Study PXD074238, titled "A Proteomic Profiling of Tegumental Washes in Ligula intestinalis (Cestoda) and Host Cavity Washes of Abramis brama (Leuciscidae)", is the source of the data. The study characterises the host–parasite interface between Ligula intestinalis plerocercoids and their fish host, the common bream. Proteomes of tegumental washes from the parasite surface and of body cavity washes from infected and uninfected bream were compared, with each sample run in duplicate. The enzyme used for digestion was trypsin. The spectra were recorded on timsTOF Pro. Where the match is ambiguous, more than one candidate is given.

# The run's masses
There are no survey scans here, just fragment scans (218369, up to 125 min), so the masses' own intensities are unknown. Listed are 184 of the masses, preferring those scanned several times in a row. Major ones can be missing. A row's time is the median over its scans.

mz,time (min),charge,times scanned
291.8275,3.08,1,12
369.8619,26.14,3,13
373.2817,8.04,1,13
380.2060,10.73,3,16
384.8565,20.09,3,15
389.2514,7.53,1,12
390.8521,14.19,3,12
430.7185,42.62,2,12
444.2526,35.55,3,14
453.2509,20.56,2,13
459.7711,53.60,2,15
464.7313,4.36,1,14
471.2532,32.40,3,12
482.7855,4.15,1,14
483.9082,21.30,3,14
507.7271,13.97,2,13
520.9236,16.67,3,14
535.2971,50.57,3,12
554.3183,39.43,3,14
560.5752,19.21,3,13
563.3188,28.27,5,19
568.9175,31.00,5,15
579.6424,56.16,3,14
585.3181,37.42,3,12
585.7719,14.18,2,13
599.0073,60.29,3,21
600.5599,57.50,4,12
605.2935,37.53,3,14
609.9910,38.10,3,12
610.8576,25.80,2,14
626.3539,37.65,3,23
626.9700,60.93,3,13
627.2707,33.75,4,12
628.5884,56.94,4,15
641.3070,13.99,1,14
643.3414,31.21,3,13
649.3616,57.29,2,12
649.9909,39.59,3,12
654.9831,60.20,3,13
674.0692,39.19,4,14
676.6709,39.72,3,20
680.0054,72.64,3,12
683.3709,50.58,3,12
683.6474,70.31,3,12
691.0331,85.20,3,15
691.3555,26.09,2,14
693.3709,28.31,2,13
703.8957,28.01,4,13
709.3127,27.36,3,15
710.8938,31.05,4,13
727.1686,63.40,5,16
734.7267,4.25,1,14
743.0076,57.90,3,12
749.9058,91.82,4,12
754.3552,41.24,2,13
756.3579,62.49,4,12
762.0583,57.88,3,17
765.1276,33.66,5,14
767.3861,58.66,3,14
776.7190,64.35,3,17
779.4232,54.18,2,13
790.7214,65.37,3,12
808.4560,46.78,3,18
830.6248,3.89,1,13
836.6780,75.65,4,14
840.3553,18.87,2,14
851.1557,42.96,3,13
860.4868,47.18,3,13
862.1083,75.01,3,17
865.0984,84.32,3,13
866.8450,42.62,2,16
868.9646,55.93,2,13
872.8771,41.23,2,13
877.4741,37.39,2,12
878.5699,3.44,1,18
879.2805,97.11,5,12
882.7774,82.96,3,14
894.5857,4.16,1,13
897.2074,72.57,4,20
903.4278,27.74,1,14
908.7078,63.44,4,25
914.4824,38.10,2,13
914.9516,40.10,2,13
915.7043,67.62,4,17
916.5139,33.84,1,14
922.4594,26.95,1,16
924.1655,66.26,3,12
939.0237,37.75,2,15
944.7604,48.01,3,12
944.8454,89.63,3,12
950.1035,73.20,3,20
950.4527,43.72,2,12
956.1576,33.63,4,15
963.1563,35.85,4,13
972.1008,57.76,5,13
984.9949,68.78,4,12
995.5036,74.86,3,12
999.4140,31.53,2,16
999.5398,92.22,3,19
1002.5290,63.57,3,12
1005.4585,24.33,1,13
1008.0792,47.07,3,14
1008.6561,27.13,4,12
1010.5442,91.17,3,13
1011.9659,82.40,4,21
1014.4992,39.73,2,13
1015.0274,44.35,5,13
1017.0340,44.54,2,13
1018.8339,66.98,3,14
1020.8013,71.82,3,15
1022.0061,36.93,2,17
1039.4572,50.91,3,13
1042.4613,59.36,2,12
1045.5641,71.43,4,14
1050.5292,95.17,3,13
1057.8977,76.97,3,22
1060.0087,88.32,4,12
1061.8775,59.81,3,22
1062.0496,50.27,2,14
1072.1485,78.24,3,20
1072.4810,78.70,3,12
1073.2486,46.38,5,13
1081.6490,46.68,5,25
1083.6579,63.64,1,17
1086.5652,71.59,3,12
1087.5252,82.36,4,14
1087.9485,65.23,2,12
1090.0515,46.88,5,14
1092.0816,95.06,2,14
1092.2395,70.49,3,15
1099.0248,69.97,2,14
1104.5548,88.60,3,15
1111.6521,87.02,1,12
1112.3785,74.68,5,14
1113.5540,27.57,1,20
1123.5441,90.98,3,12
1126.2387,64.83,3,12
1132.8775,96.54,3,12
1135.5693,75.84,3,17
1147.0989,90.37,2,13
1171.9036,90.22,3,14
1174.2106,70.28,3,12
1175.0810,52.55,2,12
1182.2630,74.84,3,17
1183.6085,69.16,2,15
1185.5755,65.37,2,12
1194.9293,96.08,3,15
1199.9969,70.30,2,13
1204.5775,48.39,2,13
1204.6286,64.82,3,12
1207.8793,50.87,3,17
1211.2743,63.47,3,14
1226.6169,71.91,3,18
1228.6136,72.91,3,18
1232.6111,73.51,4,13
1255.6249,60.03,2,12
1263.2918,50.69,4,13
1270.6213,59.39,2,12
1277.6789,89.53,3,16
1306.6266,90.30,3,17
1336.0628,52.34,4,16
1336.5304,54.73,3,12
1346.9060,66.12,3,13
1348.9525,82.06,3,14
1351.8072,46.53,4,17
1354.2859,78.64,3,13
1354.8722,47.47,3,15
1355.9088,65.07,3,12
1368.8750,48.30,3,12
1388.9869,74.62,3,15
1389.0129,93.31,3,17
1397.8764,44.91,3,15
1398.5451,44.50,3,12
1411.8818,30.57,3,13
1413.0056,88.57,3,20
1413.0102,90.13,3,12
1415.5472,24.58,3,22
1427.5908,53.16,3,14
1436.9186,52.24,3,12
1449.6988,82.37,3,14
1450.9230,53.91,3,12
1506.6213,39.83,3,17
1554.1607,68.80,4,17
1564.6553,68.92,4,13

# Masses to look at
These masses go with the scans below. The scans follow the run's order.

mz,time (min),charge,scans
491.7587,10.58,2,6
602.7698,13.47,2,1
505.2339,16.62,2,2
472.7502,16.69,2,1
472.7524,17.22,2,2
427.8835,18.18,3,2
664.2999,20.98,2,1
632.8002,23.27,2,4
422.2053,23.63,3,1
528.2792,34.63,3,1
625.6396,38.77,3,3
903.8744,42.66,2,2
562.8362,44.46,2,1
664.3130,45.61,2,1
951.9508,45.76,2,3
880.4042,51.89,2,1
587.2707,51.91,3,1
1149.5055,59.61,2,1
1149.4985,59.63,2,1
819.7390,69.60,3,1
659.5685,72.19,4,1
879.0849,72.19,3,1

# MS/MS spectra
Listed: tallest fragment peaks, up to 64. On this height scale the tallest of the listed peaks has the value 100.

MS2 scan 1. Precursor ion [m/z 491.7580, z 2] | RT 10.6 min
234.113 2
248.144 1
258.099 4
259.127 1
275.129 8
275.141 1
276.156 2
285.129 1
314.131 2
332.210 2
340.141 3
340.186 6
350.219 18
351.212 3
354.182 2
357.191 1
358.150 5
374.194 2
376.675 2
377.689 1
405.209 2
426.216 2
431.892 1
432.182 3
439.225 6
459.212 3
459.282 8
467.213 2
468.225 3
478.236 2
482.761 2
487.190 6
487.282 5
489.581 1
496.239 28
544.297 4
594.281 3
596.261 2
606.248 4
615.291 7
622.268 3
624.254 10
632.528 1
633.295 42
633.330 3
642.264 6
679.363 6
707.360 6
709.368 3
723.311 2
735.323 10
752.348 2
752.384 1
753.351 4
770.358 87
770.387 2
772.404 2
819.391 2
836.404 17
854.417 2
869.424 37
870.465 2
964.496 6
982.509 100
Ions assigned: y2 +EK at 276.156 | y3 +Y at 439.225 | y4 +G at 496.239 | y5 +H at 633.295 | y6 +H at 770.358 | y7 +V at 869.424 | b3 +IVH at 350.219 | b4 +H at 487.282 | b5 +G at 544.297 | b6 +Y at 707.360 | b6^2 at 354.182 | b7 +E at 836.404 | y2-17 at 259.127 | y4-18 at 478.236 | y5-18 at 615.291 | y6-18 at 752.348 | y6-18^2 at 376.675 | y7-18^2 at 426.216 | b3-18 at 332.210 | a4 at 459.282 | a6 at 679.363 | precursor-18^2 at 482.761 | precursor at 982.509 | internal-HGY at 358.150 | internal-VHH at 374.194 | internal-HGYE at 487.190
Suggested sequence: IVHHGYEK
ID confidence: near certain

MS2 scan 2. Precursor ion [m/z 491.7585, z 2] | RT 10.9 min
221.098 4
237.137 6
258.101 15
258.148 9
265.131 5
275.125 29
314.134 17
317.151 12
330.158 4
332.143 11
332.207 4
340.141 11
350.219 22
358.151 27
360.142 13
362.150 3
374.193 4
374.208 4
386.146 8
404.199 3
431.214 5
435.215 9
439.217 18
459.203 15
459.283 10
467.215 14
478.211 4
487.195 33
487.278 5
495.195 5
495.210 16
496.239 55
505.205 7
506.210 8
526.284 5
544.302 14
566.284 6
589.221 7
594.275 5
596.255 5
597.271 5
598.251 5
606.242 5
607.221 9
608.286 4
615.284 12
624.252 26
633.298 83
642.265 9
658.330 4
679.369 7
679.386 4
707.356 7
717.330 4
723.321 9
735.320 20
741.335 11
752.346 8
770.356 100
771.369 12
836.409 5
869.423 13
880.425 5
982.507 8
The same precursor as scan 1 and at about the same time. The peaks in common include that scan's b5, b6, b7, y3, y4, y5, y6 and y7.
Ions assigned: y3 +YEK at 439.217 | y4 +G at 496.239 | y5 +H at 633.298 | y5^2 at 317.151 | y6 +H at 770.356 | y7 +V at 869.423 | y7^2 at 435.215 | b3 +IVH at 350.219 | b4 +H at 487.278 | b5 +G at 544.302 | b6 +Y at 707.356 | b7 +E at 836.409 | y2-18 at 258.148 | y5-18 at 615.284 | y6-18 at 752.346 | b3-18 at 332.207 | b5-18 at 526.284 | a4 at 459.283 | a6 at 679.369 | precursor at 982.507 | internal-HH at 275.125 | internal-HHG at 332.143 | internal-HGY at 358.151 | internal-VHH at 374.193 | internal-VHHG at 431.214 | internal-HGYE at 487.195 | internal-HHGY at 495.210
Suggested sequence: IVHHGYEK
ID confidence: near certain

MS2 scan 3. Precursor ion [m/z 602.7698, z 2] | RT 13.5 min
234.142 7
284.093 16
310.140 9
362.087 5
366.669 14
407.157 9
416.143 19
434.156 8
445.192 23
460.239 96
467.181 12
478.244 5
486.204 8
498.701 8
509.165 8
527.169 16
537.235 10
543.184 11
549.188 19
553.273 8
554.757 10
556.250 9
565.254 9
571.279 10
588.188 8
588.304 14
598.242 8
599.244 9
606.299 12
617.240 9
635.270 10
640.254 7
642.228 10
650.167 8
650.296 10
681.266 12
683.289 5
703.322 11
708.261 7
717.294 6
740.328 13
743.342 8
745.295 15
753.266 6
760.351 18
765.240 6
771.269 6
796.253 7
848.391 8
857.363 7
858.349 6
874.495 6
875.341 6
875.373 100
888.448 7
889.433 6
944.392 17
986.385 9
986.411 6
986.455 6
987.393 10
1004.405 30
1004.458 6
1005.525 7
Ions assigned: y2 +SK at 234.142 | y4 +PE at 460.239 | y5 +Q at 588.304 | y6 +D at 703.322 | y7 +G at 760.351 | y8 +D at 875.373 | y9 +E at 1004.405 | b4 at 445.192 | b6 +GD at 617.240 | b7 +Q at 745.295 | y5-17 at 571.279 | y8-18 at 857.363 | y8-17 at 858.349 | y9-18 at 986.411 | y9-17 at 987.393 | internal-DGDQ at 416.143
Suggested sequence: SLEDGDQPESK
ID confidence: near certain

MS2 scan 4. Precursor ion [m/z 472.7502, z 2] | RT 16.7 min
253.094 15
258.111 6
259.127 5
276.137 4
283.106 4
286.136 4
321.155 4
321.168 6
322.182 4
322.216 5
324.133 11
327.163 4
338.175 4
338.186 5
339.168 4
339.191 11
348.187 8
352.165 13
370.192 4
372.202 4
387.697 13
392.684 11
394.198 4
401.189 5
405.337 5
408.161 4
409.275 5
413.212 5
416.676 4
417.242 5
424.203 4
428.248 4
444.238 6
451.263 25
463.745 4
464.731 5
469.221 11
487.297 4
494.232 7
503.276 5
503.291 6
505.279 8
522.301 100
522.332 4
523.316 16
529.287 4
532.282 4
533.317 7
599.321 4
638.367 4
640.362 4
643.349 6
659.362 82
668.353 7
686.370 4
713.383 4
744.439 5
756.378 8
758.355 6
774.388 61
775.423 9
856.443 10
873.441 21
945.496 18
Ions assigned: y2 +YR at 338.186 | y3 +L at 451.263 | y4 +A at 522.301 | y5 +H at 659.362 | y6 +D at 774.388 | y6^2 at 387.697 | y7 +V at 873.441 | b3 +AVD at 286.136 | b5 +HA at 494.232 | y2-17 at 321.155 | y4-17 at 505.279 | y6-18 at 756.378 | y7-17 at 856.443 | precursor-18^2 at 463.745 | internal-DH at 253.094 | internal-ALY at 348.187
Suggested sequence: AVDHALYR
ID confidence: near certain

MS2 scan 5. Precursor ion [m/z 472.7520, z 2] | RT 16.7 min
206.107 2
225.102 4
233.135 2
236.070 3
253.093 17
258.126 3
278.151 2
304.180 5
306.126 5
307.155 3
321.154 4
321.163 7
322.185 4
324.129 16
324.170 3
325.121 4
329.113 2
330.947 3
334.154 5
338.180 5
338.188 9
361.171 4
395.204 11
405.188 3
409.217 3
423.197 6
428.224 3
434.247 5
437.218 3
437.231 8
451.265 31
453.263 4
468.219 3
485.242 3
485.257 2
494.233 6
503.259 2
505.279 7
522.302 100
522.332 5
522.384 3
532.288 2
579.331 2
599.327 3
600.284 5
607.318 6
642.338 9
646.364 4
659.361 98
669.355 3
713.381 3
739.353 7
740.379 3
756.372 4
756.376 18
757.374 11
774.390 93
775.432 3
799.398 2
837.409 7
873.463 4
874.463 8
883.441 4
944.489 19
The same precursor as scan 4 and at about the same time. The peaks in common include that scan's b5, y2, y3, y4, y5 and y6.
Ions assigned: y2 +YR at 338.180 | y3 +L at 451.265 | y4 +A at 522.302 | y5 +H at 659.361 | y6 +D at 774.390 | y7 +V at 873.463 | y7^2 at 437.231 | b4 at 423.197 | b5 +A at 494.233 | b6 +L at 607.318 | y2-17 at 321.154 | y4-17 at 505.279 | y5-17 at 642.338 | y6-18 at 756.376 | y7-18^2 at 428.224 | b4-18 at 405.188 | a4 at 395.204 | precursor at 944.489 | internal-DH at 253.093 | internal-HAL at 322.185 | internal-DHA at 324.129 | y6-18 13C at 757.374
Suggested sequence: AVDHALYR
ID confidence: near certain

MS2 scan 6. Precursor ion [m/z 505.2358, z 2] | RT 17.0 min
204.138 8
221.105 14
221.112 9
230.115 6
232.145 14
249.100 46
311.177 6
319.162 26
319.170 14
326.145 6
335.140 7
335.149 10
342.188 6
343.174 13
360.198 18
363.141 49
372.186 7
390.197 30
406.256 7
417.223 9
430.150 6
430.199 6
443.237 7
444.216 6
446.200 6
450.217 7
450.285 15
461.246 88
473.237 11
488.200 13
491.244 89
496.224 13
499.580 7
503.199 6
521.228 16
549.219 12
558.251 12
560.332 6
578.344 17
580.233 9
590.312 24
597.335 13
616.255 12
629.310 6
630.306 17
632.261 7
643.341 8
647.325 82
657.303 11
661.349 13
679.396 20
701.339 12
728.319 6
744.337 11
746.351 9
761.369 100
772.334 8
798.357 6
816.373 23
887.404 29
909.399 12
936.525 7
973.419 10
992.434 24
Ions assigned: y3 +QGR at 360.198 | y4 +T at 461.246 | y5 +W at 647.325 | y6 +D(-18.01) at 744.337 | b3 +QHD(-18.01) at 363.141 | b4 +W at 549.219 | y3-18 at 342.188 | y3-17 at 343.174 | y4-18 at 443.237 | y4-17 at 444.216 | y5-18 at 629.310 | b2-17 at 249.100 | b5-18 at 632.261 | a3 at 335.149 | a4 at 521.228 | precursor-18^2 at 496.224
Suggested sequence: QHD(-18.01)WTQGR
ID confidence: very likely

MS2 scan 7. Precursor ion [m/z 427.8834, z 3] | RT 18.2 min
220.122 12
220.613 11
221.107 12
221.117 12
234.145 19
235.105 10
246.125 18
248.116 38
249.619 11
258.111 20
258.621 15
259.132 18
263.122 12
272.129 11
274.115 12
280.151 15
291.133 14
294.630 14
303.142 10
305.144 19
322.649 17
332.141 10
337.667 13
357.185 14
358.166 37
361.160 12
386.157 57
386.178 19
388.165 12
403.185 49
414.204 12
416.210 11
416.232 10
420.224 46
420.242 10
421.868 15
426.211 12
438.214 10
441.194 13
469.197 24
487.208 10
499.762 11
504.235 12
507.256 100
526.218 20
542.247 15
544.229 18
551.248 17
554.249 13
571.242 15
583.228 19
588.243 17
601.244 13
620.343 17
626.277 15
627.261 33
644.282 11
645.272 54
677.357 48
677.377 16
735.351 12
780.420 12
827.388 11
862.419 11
Ions assigned: y2 +SK at 234.145 | y3 +W at 420.224 | y4 +S at 507.256 | y5 +L at 620.343 | y6 +G at 677.357 | b3 +QHH at 403.185 | b4 +T at 504.235 | b5^2 +T at 303.142 | b8 +GLS at 862.419 | y9-18^2 at 499.762 | b2-18 at 248.116 | b3-17 at 386.157 | b4-17 at 487.208 | b5-17^2 at 294.630 | b6-18 at 644.282 | b6-17 at 645.272 | b6-18^2 at 322.649
Suggested sequence: QHHTTGLSWSK
ID confidence: near certain

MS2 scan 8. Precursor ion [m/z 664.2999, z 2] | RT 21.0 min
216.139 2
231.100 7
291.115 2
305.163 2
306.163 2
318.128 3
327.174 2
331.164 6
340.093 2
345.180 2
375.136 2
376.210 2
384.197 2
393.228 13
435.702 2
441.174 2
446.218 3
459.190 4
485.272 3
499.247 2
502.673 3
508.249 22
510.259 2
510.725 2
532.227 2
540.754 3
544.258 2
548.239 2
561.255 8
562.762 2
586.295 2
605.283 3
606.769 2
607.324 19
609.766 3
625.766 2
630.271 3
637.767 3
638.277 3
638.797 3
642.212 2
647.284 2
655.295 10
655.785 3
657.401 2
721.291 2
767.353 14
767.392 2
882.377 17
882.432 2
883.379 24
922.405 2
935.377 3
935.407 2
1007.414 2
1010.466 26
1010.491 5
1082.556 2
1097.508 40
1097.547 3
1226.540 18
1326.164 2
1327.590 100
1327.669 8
Ions assigned: y3 +AFR at 393.228 | y4 +N(+0.98) at 508.249 | y5 +V at 607.324 | y6 +C(+57.02) at 767.353 | y7 +D at 882.377 | y8 +K at 1010.466 | y9 +S at 1097.508 | y10 +E at 1226.540 | b2 +TE at 231.100 | b3 +S at 318.128 | b4 +K at 446.218 | b5 +D at 561.255 | b6 +C(+57.02) at 721.291 | b8 +VN(+0.98) at 935.377 | y2-17 at 305.163 | b8-18^2 at 459.190 | precursor-18^2 at 655.295 | precursor-17^2 at 655.785 | precursor at 1327.590 | internal-SKD at 331.164 | internal-ESK at 345.180 | internal-DC(+57.02)V at 375.136
Suggested sequence: TESKDC(+57.02)VN(+0.98)AFR
ID confidence: near certain

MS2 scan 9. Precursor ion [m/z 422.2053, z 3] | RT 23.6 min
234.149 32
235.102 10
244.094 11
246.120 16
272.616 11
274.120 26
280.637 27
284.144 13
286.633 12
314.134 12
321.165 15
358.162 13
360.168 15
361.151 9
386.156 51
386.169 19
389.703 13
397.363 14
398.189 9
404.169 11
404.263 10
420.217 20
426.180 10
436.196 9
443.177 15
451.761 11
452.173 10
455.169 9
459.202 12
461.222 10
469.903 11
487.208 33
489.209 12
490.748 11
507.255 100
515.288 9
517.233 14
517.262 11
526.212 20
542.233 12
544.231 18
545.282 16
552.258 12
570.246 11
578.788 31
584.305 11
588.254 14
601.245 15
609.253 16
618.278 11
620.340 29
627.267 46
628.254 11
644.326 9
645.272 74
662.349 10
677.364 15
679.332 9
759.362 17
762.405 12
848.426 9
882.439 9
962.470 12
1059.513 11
Relative to scan 7, the neutral mass is about 17.03 Da lighter. Recurring here: that scan's y2, y3, y4, y5 and y6. Shifted by that mass: that scan's b3 to 386.156, b4 to 487.208.
Ions assigned: y2 +SK at 234.149 | y3 +W at 420.217 | y4 +S at 507.255 | y5 +L at 620.340 | y6 +G at 677.364 | y7^2 +T at 389.703 | b3 +(-17.03)-QHH at 386.156 | b4 +T at 487.208 | b5 +T at 588.254 | b6 +G at 645.272 | b4-18^2 at 235.102 | b5-18 at 570.246 | b6-18 at 627.267 | b6-17 at 628.254 | b6-18^2 at 314.134 | a3 at 358.162 | internal-SW at 274.120 | internal-SWS at 361.151
Suggested sequence: (-17.03)-QHHTTGLSWSK
ID confidence: near certain

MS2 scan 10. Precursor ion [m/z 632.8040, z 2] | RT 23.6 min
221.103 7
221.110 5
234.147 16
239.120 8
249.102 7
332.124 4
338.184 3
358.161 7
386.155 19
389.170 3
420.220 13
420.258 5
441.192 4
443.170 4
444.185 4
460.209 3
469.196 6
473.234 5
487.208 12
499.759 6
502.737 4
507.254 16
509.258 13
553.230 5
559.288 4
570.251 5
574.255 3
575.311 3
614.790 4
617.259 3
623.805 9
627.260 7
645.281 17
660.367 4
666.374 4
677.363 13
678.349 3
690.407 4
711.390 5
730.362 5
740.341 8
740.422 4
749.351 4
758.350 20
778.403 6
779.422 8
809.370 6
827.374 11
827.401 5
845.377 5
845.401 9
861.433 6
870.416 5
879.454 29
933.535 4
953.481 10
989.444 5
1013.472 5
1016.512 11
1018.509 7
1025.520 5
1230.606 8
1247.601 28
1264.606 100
The same neutral mass as scan 9, in a different charge state and at about the same time. The peaks in common include scan 9's b3, b4, b6, y2, y3, y4 and y6.
Ions assigned: y2 +SK at 234.147 | y3 +W at 420.220 | y4 +S at 507.254 | y6 +GL at 677.363 | y7 +T at 778.403 | y8 +T at 879.454 | y9 +H at 1016.512 | b2 +(-17.03)-QH at 249.102 | b3 +H at 386.155 | b4 +T at 487.208 | b6 +TG at 645.281 | b7 +L at 758.350 | b8 +S at 845.401 | y8-18 at 861.433 | y9-18^2 at 499.759 | b4-18 at 469.196 | b5-18 at 570.251 | b6-18 at 627.260 | b7-18 at 740.341 | b8-18 at 827.374 | b9-18 at 1013.472 | a2 at 221.103 | a3 at 358.161 | a7 at 730.362 | precursor-18^2 at 623.805 | precursor at 1264.606
Suggested sequence: (-17.03)-QHHTTGLSWSK
ID confidence: near certain

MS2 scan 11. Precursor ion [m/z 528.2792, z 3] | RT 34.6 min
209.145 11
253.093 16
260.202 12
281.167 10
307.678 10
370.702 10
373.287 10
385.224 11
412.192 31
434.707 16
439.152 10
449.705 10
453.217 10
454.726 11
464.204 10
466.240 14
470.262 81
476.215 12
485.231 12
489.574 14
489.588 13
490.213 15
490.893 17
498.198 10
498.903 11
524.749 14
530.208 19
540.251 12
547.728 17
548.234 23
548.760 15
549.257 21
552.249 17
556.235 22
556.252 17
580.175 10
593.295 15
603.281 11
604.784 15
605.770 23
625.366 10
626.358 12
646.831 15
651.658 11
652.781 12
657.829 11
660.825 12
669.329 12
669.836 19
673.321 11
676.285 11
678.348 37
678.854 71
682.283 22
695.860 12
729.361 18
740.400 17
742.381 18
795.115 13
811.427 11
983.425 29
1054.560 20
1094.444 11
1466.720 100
Ions assigned: y2 +LK at 260.202 | y3 +L at 373.287 | y5 +HD at 625.366 | y6 +D at 740.400 | y6^2 at 370.702 | y7 +A at 811.427 | y8^2 +K at 470.262 | y9 +D at 1054.560 | y10^2 +M at 593.295 | y12^2 +GL at 678.348 | y13^2 +Q at 742.381 | b11^2 at 605.770 | y12-17^2 at 669.836 | y13-17 at 1466.720
Suggested sequence: VQGLMDKADHDLLK
ID confidence: near certain

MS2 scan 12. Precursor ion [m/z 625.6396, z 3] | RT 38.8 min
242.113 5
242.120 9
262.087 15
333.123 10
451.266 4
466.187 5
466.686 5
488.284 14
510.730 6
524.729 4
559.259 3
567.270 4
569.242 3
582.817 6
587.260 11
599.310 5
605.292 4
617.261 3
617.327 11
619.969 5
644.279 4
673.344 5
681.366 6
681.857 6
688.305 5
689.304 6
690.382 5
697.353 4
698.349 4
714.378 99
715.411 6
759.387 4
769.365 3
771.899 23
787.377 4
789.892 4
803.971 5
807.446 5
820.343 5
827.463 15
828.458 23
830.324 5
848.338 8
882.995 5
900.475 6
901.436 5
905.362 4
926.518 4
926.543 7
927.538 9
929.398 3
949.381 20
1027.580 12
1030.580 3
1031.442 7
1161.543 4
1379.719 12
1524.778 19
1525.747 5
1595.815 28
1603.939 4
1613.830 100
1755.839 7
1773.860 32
Ions assigned: y4 at 488.284 | y5 +E at 617.327 | y6 +P at 714.378 | y7 +L at 827.463 | y9 +TV at 1027.580 | y10^2 +H at 582.817 | y12 +TN at 1379.719 | y13^2 +Y at 771.899 | y14 +A at 1613.830 | y15 +C(+57.02) at 1773.860 | b2 +TC(+57.02) at 262.087 | b3 +A at 333.123 | b7 at 848.338 | b8 +T at 949.381 | b9^2 +V at 524.729 | b10 +L at 1161.543 | y5-18 at 599.310 | y6-17 at 697.353 | y12-18^2 at 681.366 | y12-17^2 at 681.857 | y13-18 at 1524.778 | y14-18 at 1595.815 | y15-18 at 1755.839 | b7-18 at 830.324 | b8-18^2 at 466.187 | b8-17^2 at 466.686 | a7 at 820.343 | precursor-17^3 at 619.969 | internal-HTVL at 451.266
Suggested sequence: TC(+57.02)AYTNHTVLPEALER
ID confidence: near certain

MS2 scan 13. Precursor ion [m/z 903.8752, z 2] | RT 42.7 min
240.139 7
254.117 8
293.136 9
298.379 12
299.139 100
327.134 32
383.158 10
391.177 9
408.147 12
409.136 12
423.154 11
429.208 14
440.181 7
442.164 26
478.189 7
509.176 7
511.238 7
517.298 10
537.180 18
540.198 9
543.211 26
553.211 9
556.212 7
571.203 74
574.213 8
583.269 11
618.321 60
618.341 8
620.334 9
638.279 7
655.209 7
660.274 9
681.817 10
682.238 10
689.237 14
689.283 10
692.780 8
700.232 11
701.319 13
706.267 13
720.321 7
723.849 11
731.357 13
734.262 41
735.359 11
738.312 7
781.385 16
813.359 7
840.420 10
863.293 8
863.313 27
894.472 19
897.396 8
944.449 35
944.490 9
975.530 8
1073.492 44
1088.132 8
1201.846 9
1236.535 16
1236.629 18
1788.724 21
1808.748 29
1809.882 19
Ions assigned: y5 at 618.321 | y6 +Y at 781.385 | y7 +Y at 944.449 | y8 +E at 1073.492 | b2 +YY at 327.134 | b3 +D at 442.164 | b4 +E at 571.203 | b5 +Y at 734.262 | b6 +E at 863.313 | a2 at 299.139 | a4 at 543.211 | internal-DEYE at 537.180
Suggested sequence: YYDEYEYYNLTDR
ID confidence: near certain

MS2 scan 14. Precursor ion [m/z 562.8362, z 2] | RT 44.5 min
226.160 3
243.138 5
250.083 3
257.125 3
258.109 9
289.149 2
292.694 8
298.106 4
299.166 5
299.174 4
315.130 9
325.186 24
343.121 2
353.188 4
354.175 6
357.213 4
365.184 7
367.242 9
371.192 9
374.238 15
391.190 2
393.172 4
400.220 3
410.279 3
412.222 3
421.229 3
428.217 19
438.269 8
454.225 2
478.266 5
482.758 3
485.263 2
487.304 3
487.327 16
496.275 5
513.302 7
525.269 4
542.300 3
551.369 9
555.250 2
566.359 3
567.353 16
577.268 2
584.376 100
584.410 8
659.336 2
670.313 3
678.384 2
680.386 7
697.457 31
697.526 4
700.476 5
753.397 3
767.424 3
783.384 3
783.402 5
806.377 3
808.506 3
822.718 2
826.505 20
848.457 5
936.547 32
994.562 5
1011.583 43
Ions assigned: y3 +NIK at 374.238 | y4 +I at 487.327 | y5 +P at 584.376 | y5^2 at 292.694 | y6 +L at 697.457 | y7 +E at 826.505 | y9 +GQ at 1011.583 | b3 +IGQ at 299.174 | b4 +E at 428.217 | y3-17 at 357.213 | y5-17 at 567.353 | y7-18 at 808.506 | y8-18 at 936.547 | y9-17 at 994.562 | b8-17 at 848.457 | a4 at 400.220 | internal-QE at 258.109 | internal-GQE at 315.130 | internal-PIN at 325.186 | internal-QEL at 371.192 | internal-LPIN at 438.269
Suggested sequence: IGQELPINIK
ID confidence: near certain

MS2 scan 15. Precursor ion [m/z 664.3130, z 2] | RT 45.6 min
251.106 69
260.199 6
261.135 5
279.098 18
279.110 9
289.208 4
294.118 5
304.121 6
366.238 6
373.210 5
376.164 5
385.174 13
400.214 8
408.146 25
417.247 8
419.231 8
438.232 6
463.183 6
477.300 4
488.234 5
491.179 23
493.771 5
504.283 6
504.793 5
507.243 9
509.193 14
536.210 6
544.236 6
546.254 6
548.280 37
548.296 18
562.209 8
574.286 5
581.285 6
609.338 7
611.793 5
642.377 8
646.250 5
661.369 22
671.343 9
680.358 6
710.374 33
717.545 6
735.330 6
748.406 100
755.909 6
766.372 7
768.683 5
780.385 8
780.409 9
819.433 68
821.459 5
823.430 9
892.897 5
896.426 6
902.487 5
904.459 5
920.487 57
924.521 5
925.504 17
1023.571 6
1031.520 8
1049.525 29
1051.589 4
Ions assigned: y3 +EIR at 417.247 | y4 +M at 548.280 | y5 +L at 661.369 | y6 +S at 748.406 | y7 +A at 819.433 | y8 +T at 920.487 | y9 +E at 1049.525 | b2 +DY at 279.098 | b3 +E at 408.146 | b4 +T at 509.193 | y3-17 at 400.214 | y8-18 at 902.487 | y9-18 at 1031.520 | b4-18 at 491.179 | b5-18 at 562.209 | a2 at 251.106 | internal-TASL at 373.210
Suggested sequence: DYETASLMEIR
ID confidence: near certain

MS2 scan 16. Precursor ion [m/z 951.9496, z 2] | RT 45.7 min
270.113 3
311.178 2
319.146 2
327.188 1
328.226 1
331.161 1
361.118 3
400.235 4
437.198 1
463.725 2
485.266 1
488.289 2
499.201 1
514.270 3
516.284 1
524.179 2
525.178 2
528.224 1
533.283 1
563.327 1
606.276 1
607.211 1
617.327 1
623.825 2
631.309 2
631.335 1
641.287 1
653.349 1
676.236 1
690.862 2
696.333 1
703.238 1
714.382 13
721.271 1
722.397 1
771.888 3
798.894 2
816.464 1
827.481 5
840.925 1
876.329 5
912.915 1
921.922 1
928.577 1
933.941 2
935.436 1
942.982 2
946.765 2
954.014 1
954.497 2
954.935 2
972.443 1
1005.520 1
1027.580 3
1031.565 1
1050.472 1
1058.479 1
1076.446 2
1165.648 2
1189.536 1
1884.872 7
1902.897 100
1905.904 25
Ions assigned: y4 at 488.289 | y5 +E at 617.327 | y6 +P at 714.382 | y9 +TVL at 1027.580 | y13^2 at 771.888 | b3 +(+27.99)-TC(+57.02)A at 361.118 | b4 +Y at 524.179 | b7 +TNH at 876.329 | b9 +TV at 1076.446 | b10 +L at 1189.536 | y11-17^2 at 631.335 | y14-17^2 at 798.894 | b5-18 at 607.211 | b6-18 at 721.271 | precursor at 1902.897
Suggested sequence: (+27.99)-TC(+57.02)AYTNHTVLPEALER
ID confidence: long shot

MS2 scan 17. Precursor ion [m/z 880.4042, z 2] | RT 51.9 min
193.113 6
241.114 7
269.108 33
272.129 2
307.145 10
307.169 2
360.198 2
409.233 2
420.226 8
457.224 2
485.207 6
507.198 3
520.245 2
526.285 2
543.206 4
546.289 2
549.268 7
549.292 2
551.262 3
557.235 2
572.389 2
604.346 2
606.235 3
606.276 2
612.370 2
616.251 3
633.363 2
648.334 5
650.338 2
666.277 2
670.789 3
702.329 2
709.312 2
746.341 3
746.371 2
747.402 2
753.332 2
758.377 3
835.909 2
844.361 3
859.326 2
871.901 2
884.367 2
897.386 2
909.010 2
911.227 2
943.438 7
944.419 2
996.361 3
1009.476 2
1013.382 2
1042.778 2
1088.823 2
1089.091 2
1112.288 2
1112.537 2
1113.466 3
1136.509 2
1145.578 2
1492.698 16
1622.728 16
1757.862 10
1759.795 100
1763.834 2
Ions assigned: y2 +C(+57.02)K at 307.145 | y3 +L at 420.226 | y4 +E at 549.268 | y5 +V at 648.334 | y6 +V at 747.402 | y12^2 at 746.341 | y13 +M at 1622.728 | b2 +HM at 269.108 | b5 +PNW at 666.277 | b8 +SME at 1013.382 | b8^2 at 507.198 | b10^2 +VV at 606.276 | b11^2 +E at 670.789 | b8-17 at 996.361 | a2 at 241.114 | precursor at 1759.795 | internal-EVVE at 457.224 | internal-PNWSM at 616.251
Suggested sequence: HMPNWSMEVVELC(+57.02)K
ID confidence: near certain

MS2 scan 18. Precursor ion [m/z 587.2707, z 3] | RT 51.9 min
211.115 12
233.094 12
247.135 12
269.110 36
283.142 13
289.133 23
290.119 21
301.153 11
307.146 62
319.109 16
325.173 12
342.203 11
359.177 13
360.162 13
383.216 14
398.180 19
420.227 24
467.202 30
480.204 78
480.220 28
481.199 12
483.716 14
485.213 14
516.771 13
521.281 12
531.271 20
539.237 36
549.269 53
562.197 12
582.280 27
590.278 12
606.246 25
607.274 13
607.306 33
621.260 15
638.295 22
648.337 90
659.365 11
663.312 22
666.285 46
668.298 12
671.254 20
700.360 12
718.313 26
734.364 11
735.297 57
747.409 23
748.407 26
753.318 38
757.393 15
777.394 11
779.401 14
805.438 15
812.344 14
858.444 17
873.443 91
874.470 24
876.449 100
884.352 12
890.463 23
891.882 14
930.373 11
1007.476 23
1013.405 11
The same neutral mass as scan 17, in a different charge state and at about the same time. Recurring here: scan 17's b2, b5, b8, y2, y3, y4, y5 and y6.
Ions assigned: y2 +C(+57.02)K at 307.146 | y3 +L at 420.227 | y4 +E at 549.269 | y5 +V at 648.337 | y6 +V at 747.409 | y7 +E at 876.449 | y8 +M at 1007.476 | b2 +HM at 269.110 | b4 +PN at 480.204 | b5 +W at 666.285 | b6 +S at 753.318 | b7 +M at 884.352 | b8 +E at 1013.405 | y2-18 at 289.133 | y2-17 at 290.119 | y7-18 at 858.444 | b6-18 at 735.297 | internal-VEL at 342.203 | internal-MEV at 360.162 | internal-PNW at 398.180 | internal-PNWS at 485.213
Suggested sequence: HMPNWSMEVVELC(+57.02)K
ID confidence: near certain

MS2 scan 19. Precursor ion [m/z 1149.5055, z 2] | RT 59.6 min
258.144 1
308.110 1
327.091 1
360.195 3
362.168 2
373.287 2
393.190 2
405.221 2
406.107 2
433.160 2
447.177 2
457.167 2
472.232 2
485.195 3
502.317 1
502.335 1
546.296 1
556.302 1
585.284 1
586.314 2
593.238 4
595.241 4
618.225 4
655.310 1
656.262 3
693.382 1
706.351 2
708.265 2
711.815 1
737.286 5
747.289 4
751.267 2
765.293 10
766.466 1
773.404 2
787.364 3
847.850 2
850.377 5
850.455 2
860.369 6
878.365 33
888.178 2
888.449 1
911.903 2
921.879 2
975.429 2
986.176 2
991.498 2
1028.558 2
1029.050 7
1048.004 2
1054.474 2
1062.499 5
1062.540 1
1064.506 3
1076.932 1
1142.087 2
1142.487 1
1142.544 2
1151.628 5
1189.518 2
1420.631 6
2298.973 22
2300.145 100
Ions assigned: y3 +LIK at 373.287 | y4 +E at 502.317 | y9 at 1062.499 | y12 +PC(+57.02)T at 1420.631 | b6 at 618.225 | b7 +F at 765.293 | b8 +I at 878.365 | b9 +P at 975.429 | y15-18^2 at 911.903 | y18-18^2 at 1054.474 | b7-18 at 747.289 | b8-18 at 860.369 | a3 at 258.144 | a8 at 850.377
Suggested sequence: GDLGDC(+57.02)FIPC(+57.02)TPN(+0.98)GC(+57.02)MELIK
ID confidence: long shot

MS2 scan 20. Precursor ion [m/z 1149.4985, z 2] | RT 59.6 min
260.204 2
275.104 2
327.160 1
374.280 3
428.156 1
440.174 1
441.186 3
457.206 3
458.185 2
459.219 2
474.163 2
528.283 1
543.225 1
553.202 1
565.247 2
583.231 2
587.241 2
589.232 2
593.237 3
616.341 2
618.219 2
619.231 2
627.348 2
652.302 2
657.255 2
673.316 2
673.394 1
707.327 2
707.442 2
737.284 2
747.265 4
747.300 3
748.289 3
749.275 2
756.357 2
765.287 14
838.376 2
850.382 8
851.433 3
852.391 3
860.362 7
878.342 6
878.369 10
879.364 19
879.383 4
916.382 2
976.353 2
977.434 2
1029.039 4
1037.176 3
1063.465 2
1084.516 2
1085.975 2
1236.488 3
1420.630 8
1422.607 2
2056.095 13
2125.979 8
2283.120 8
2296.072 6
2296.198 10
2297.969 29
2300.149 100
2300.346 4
Ions assigned: -
Suggested sequence: unassigned

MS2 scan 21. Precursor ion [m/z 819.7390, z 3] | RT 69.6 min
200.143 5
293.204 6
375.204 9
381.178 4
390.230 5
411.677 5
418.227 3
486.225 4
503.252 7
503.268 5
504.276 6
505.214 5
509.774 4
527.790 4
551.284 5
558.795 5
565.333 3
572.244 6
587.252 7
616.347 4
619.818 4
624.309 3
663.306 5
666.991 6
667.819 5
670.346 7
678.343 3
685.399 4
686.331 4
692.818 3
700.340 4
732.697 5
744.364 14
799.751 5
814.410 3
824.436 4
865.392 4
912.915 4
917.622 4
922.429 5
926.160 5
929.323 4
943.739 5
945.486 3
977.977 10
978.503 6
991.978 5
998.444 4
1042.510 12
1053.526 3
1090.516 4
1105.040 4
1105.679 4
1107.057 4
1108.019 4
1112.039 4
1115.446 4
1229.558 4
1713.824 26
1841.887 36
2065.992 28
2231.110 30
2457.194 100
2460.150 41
Ions assigned: y14 at 1713.824 | y15 +Q at 1841.887 | b3 +NLF at 375.204 | b4 +Q at 503.268 | b5 +I at 616.347 | b11-17^2 at 670.346 | b17-17 at 2065.992 | a2 at 200.143
Suggested sequence: NLFQIQNTLFHSTVEYFNNK
ID confidence: toss-up

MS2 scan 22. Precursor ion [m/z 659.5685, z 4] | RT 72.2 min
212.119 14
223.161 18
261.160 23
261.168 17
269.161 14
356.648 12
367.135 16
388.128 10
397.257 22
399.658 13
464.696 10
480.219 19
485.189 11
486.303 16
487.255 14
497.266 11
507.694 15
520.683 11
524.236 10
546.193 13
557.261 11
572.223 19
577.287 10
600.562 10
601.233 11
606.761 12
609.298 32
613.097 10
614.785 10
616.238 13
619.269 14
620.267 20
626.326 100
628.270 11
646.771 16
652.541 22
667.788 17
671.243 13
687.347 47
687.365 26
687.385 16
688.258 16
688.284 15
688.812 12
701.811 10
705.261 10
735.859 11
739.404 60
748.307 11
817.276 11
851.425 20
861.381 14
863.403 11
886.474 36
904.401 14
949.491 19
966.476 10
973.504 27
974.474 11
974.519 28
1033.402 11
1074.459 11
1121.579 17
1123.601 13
Ions assigned: y3 +HIK at 397.257 | y5 +ND at 626.326 | y6 +I at 739.404 | y7 +F at 886.474 | y8 +S at 973.504 | y8^2 at 487.255 | b10^2 at 628.270 | b11^2 +F at 701.811 | y5-17 at 609.298 | b6-17 at 688.284 | b9-18 at 1074.459 | b10-18^2 at 619.269 | internal-NDH at 367.135 | internal-INDH at 480.219
Suggested sequence: LQQGYDHSYYFIFSFINDHIK
ID confidence: very likely

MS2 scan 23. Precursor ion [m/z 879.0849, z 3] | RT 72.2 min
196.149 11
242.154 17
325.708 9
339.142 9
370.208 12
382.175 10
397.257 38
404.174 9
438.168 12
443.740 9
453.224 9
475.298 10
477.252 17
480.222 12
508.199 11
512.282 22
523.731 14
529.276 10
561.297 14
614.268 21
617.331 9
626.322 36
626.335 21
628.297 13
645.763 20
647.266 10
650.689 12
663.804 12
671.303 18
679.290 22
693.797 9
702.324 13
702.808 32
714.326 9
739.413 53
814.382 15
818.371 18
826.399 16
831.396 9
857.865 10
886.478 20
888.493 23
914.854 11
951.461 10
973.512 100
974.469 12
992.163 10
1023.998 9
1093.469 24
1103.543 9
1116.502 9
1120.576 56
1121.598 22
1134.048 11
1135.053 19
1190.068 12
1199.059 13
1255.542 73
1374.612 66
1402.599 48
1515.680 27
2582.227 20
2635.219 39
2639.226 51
Same neutral mass as scan 22, in a different charge state and at about the same time. Recurring here: that scan's y3, y5, y6, y7 and y8.
Ions assigned: y3 +HIK at 397.257 | y4 +D at 512.282 | y5 +N at 626.322 | y6 +I at 739.413 | y7 +F at 886.478 | y7^2 at 443.740 | y8 +S at 973.512 | y9 +F at 1120.576 | y10^2 +I at 617.331 | b2 +LQ at 242.154 | b3 +Q at 370.208 | b10 at 1255.542 | b11 +F at 1402.599 | b12 +I at 1515.680 | y9-17 at 1103.543 | a11 at 1374.612 | internal-FSF at 382.175 | internal-INDH at 480.222
Suggested sequence: LQQGYDHSYYFIFSFINDHIK
ID confidence: near certain

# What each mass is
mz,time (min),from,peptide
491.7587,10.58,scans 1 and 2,IVHHGYEK
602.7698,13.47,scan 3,SLEDGDQPESK
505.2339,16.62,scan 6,QHD(-18.01)WTQGR
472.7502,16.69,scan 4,AVDHALYR
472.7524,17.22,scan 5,AVDHALYR
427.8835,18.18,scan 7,QHHTTGLSWSK
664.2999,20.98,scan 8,TESKDC(+57.02)VN(+0.98)AFR
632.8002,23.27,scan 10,(-17.03)-QHHTTGLSWSK
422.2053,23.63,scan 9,(-17.03)-QHHTTGLSWSK
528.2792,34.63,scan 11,VQGLMDKADHDLLK
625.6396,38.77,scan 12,TC(+57.02)AYTNHTVLPEALER
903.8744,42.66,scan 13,YYDEYEYYNLTDR
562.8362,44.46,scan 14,IGQELPINIK
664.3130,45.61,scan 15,DYETASLMEIR
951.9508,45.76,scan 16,(+27.99)-TC(+57.02)AYTNHTVLPEALER (only a guess)
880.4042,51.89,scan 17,HMPNWSMEVVELC(+57.02)K
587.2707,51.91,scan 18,HMPNWSMEVVELC(+57.02)K
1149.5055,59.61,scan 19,GDLGDC(+57.02)FIPC(+57.02)TPN(+0.98)GC(+57.02)MELIK (only a guess)
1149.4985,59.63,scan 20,no label
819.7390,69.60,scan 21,NLFQIQNTLFHSTVEYFNNK (uncertain)
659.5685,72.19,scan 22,LQQGYDHSYYFIFSFINDHIK
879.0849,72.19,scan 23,LQQGYDHSYYFIFSFINDHIK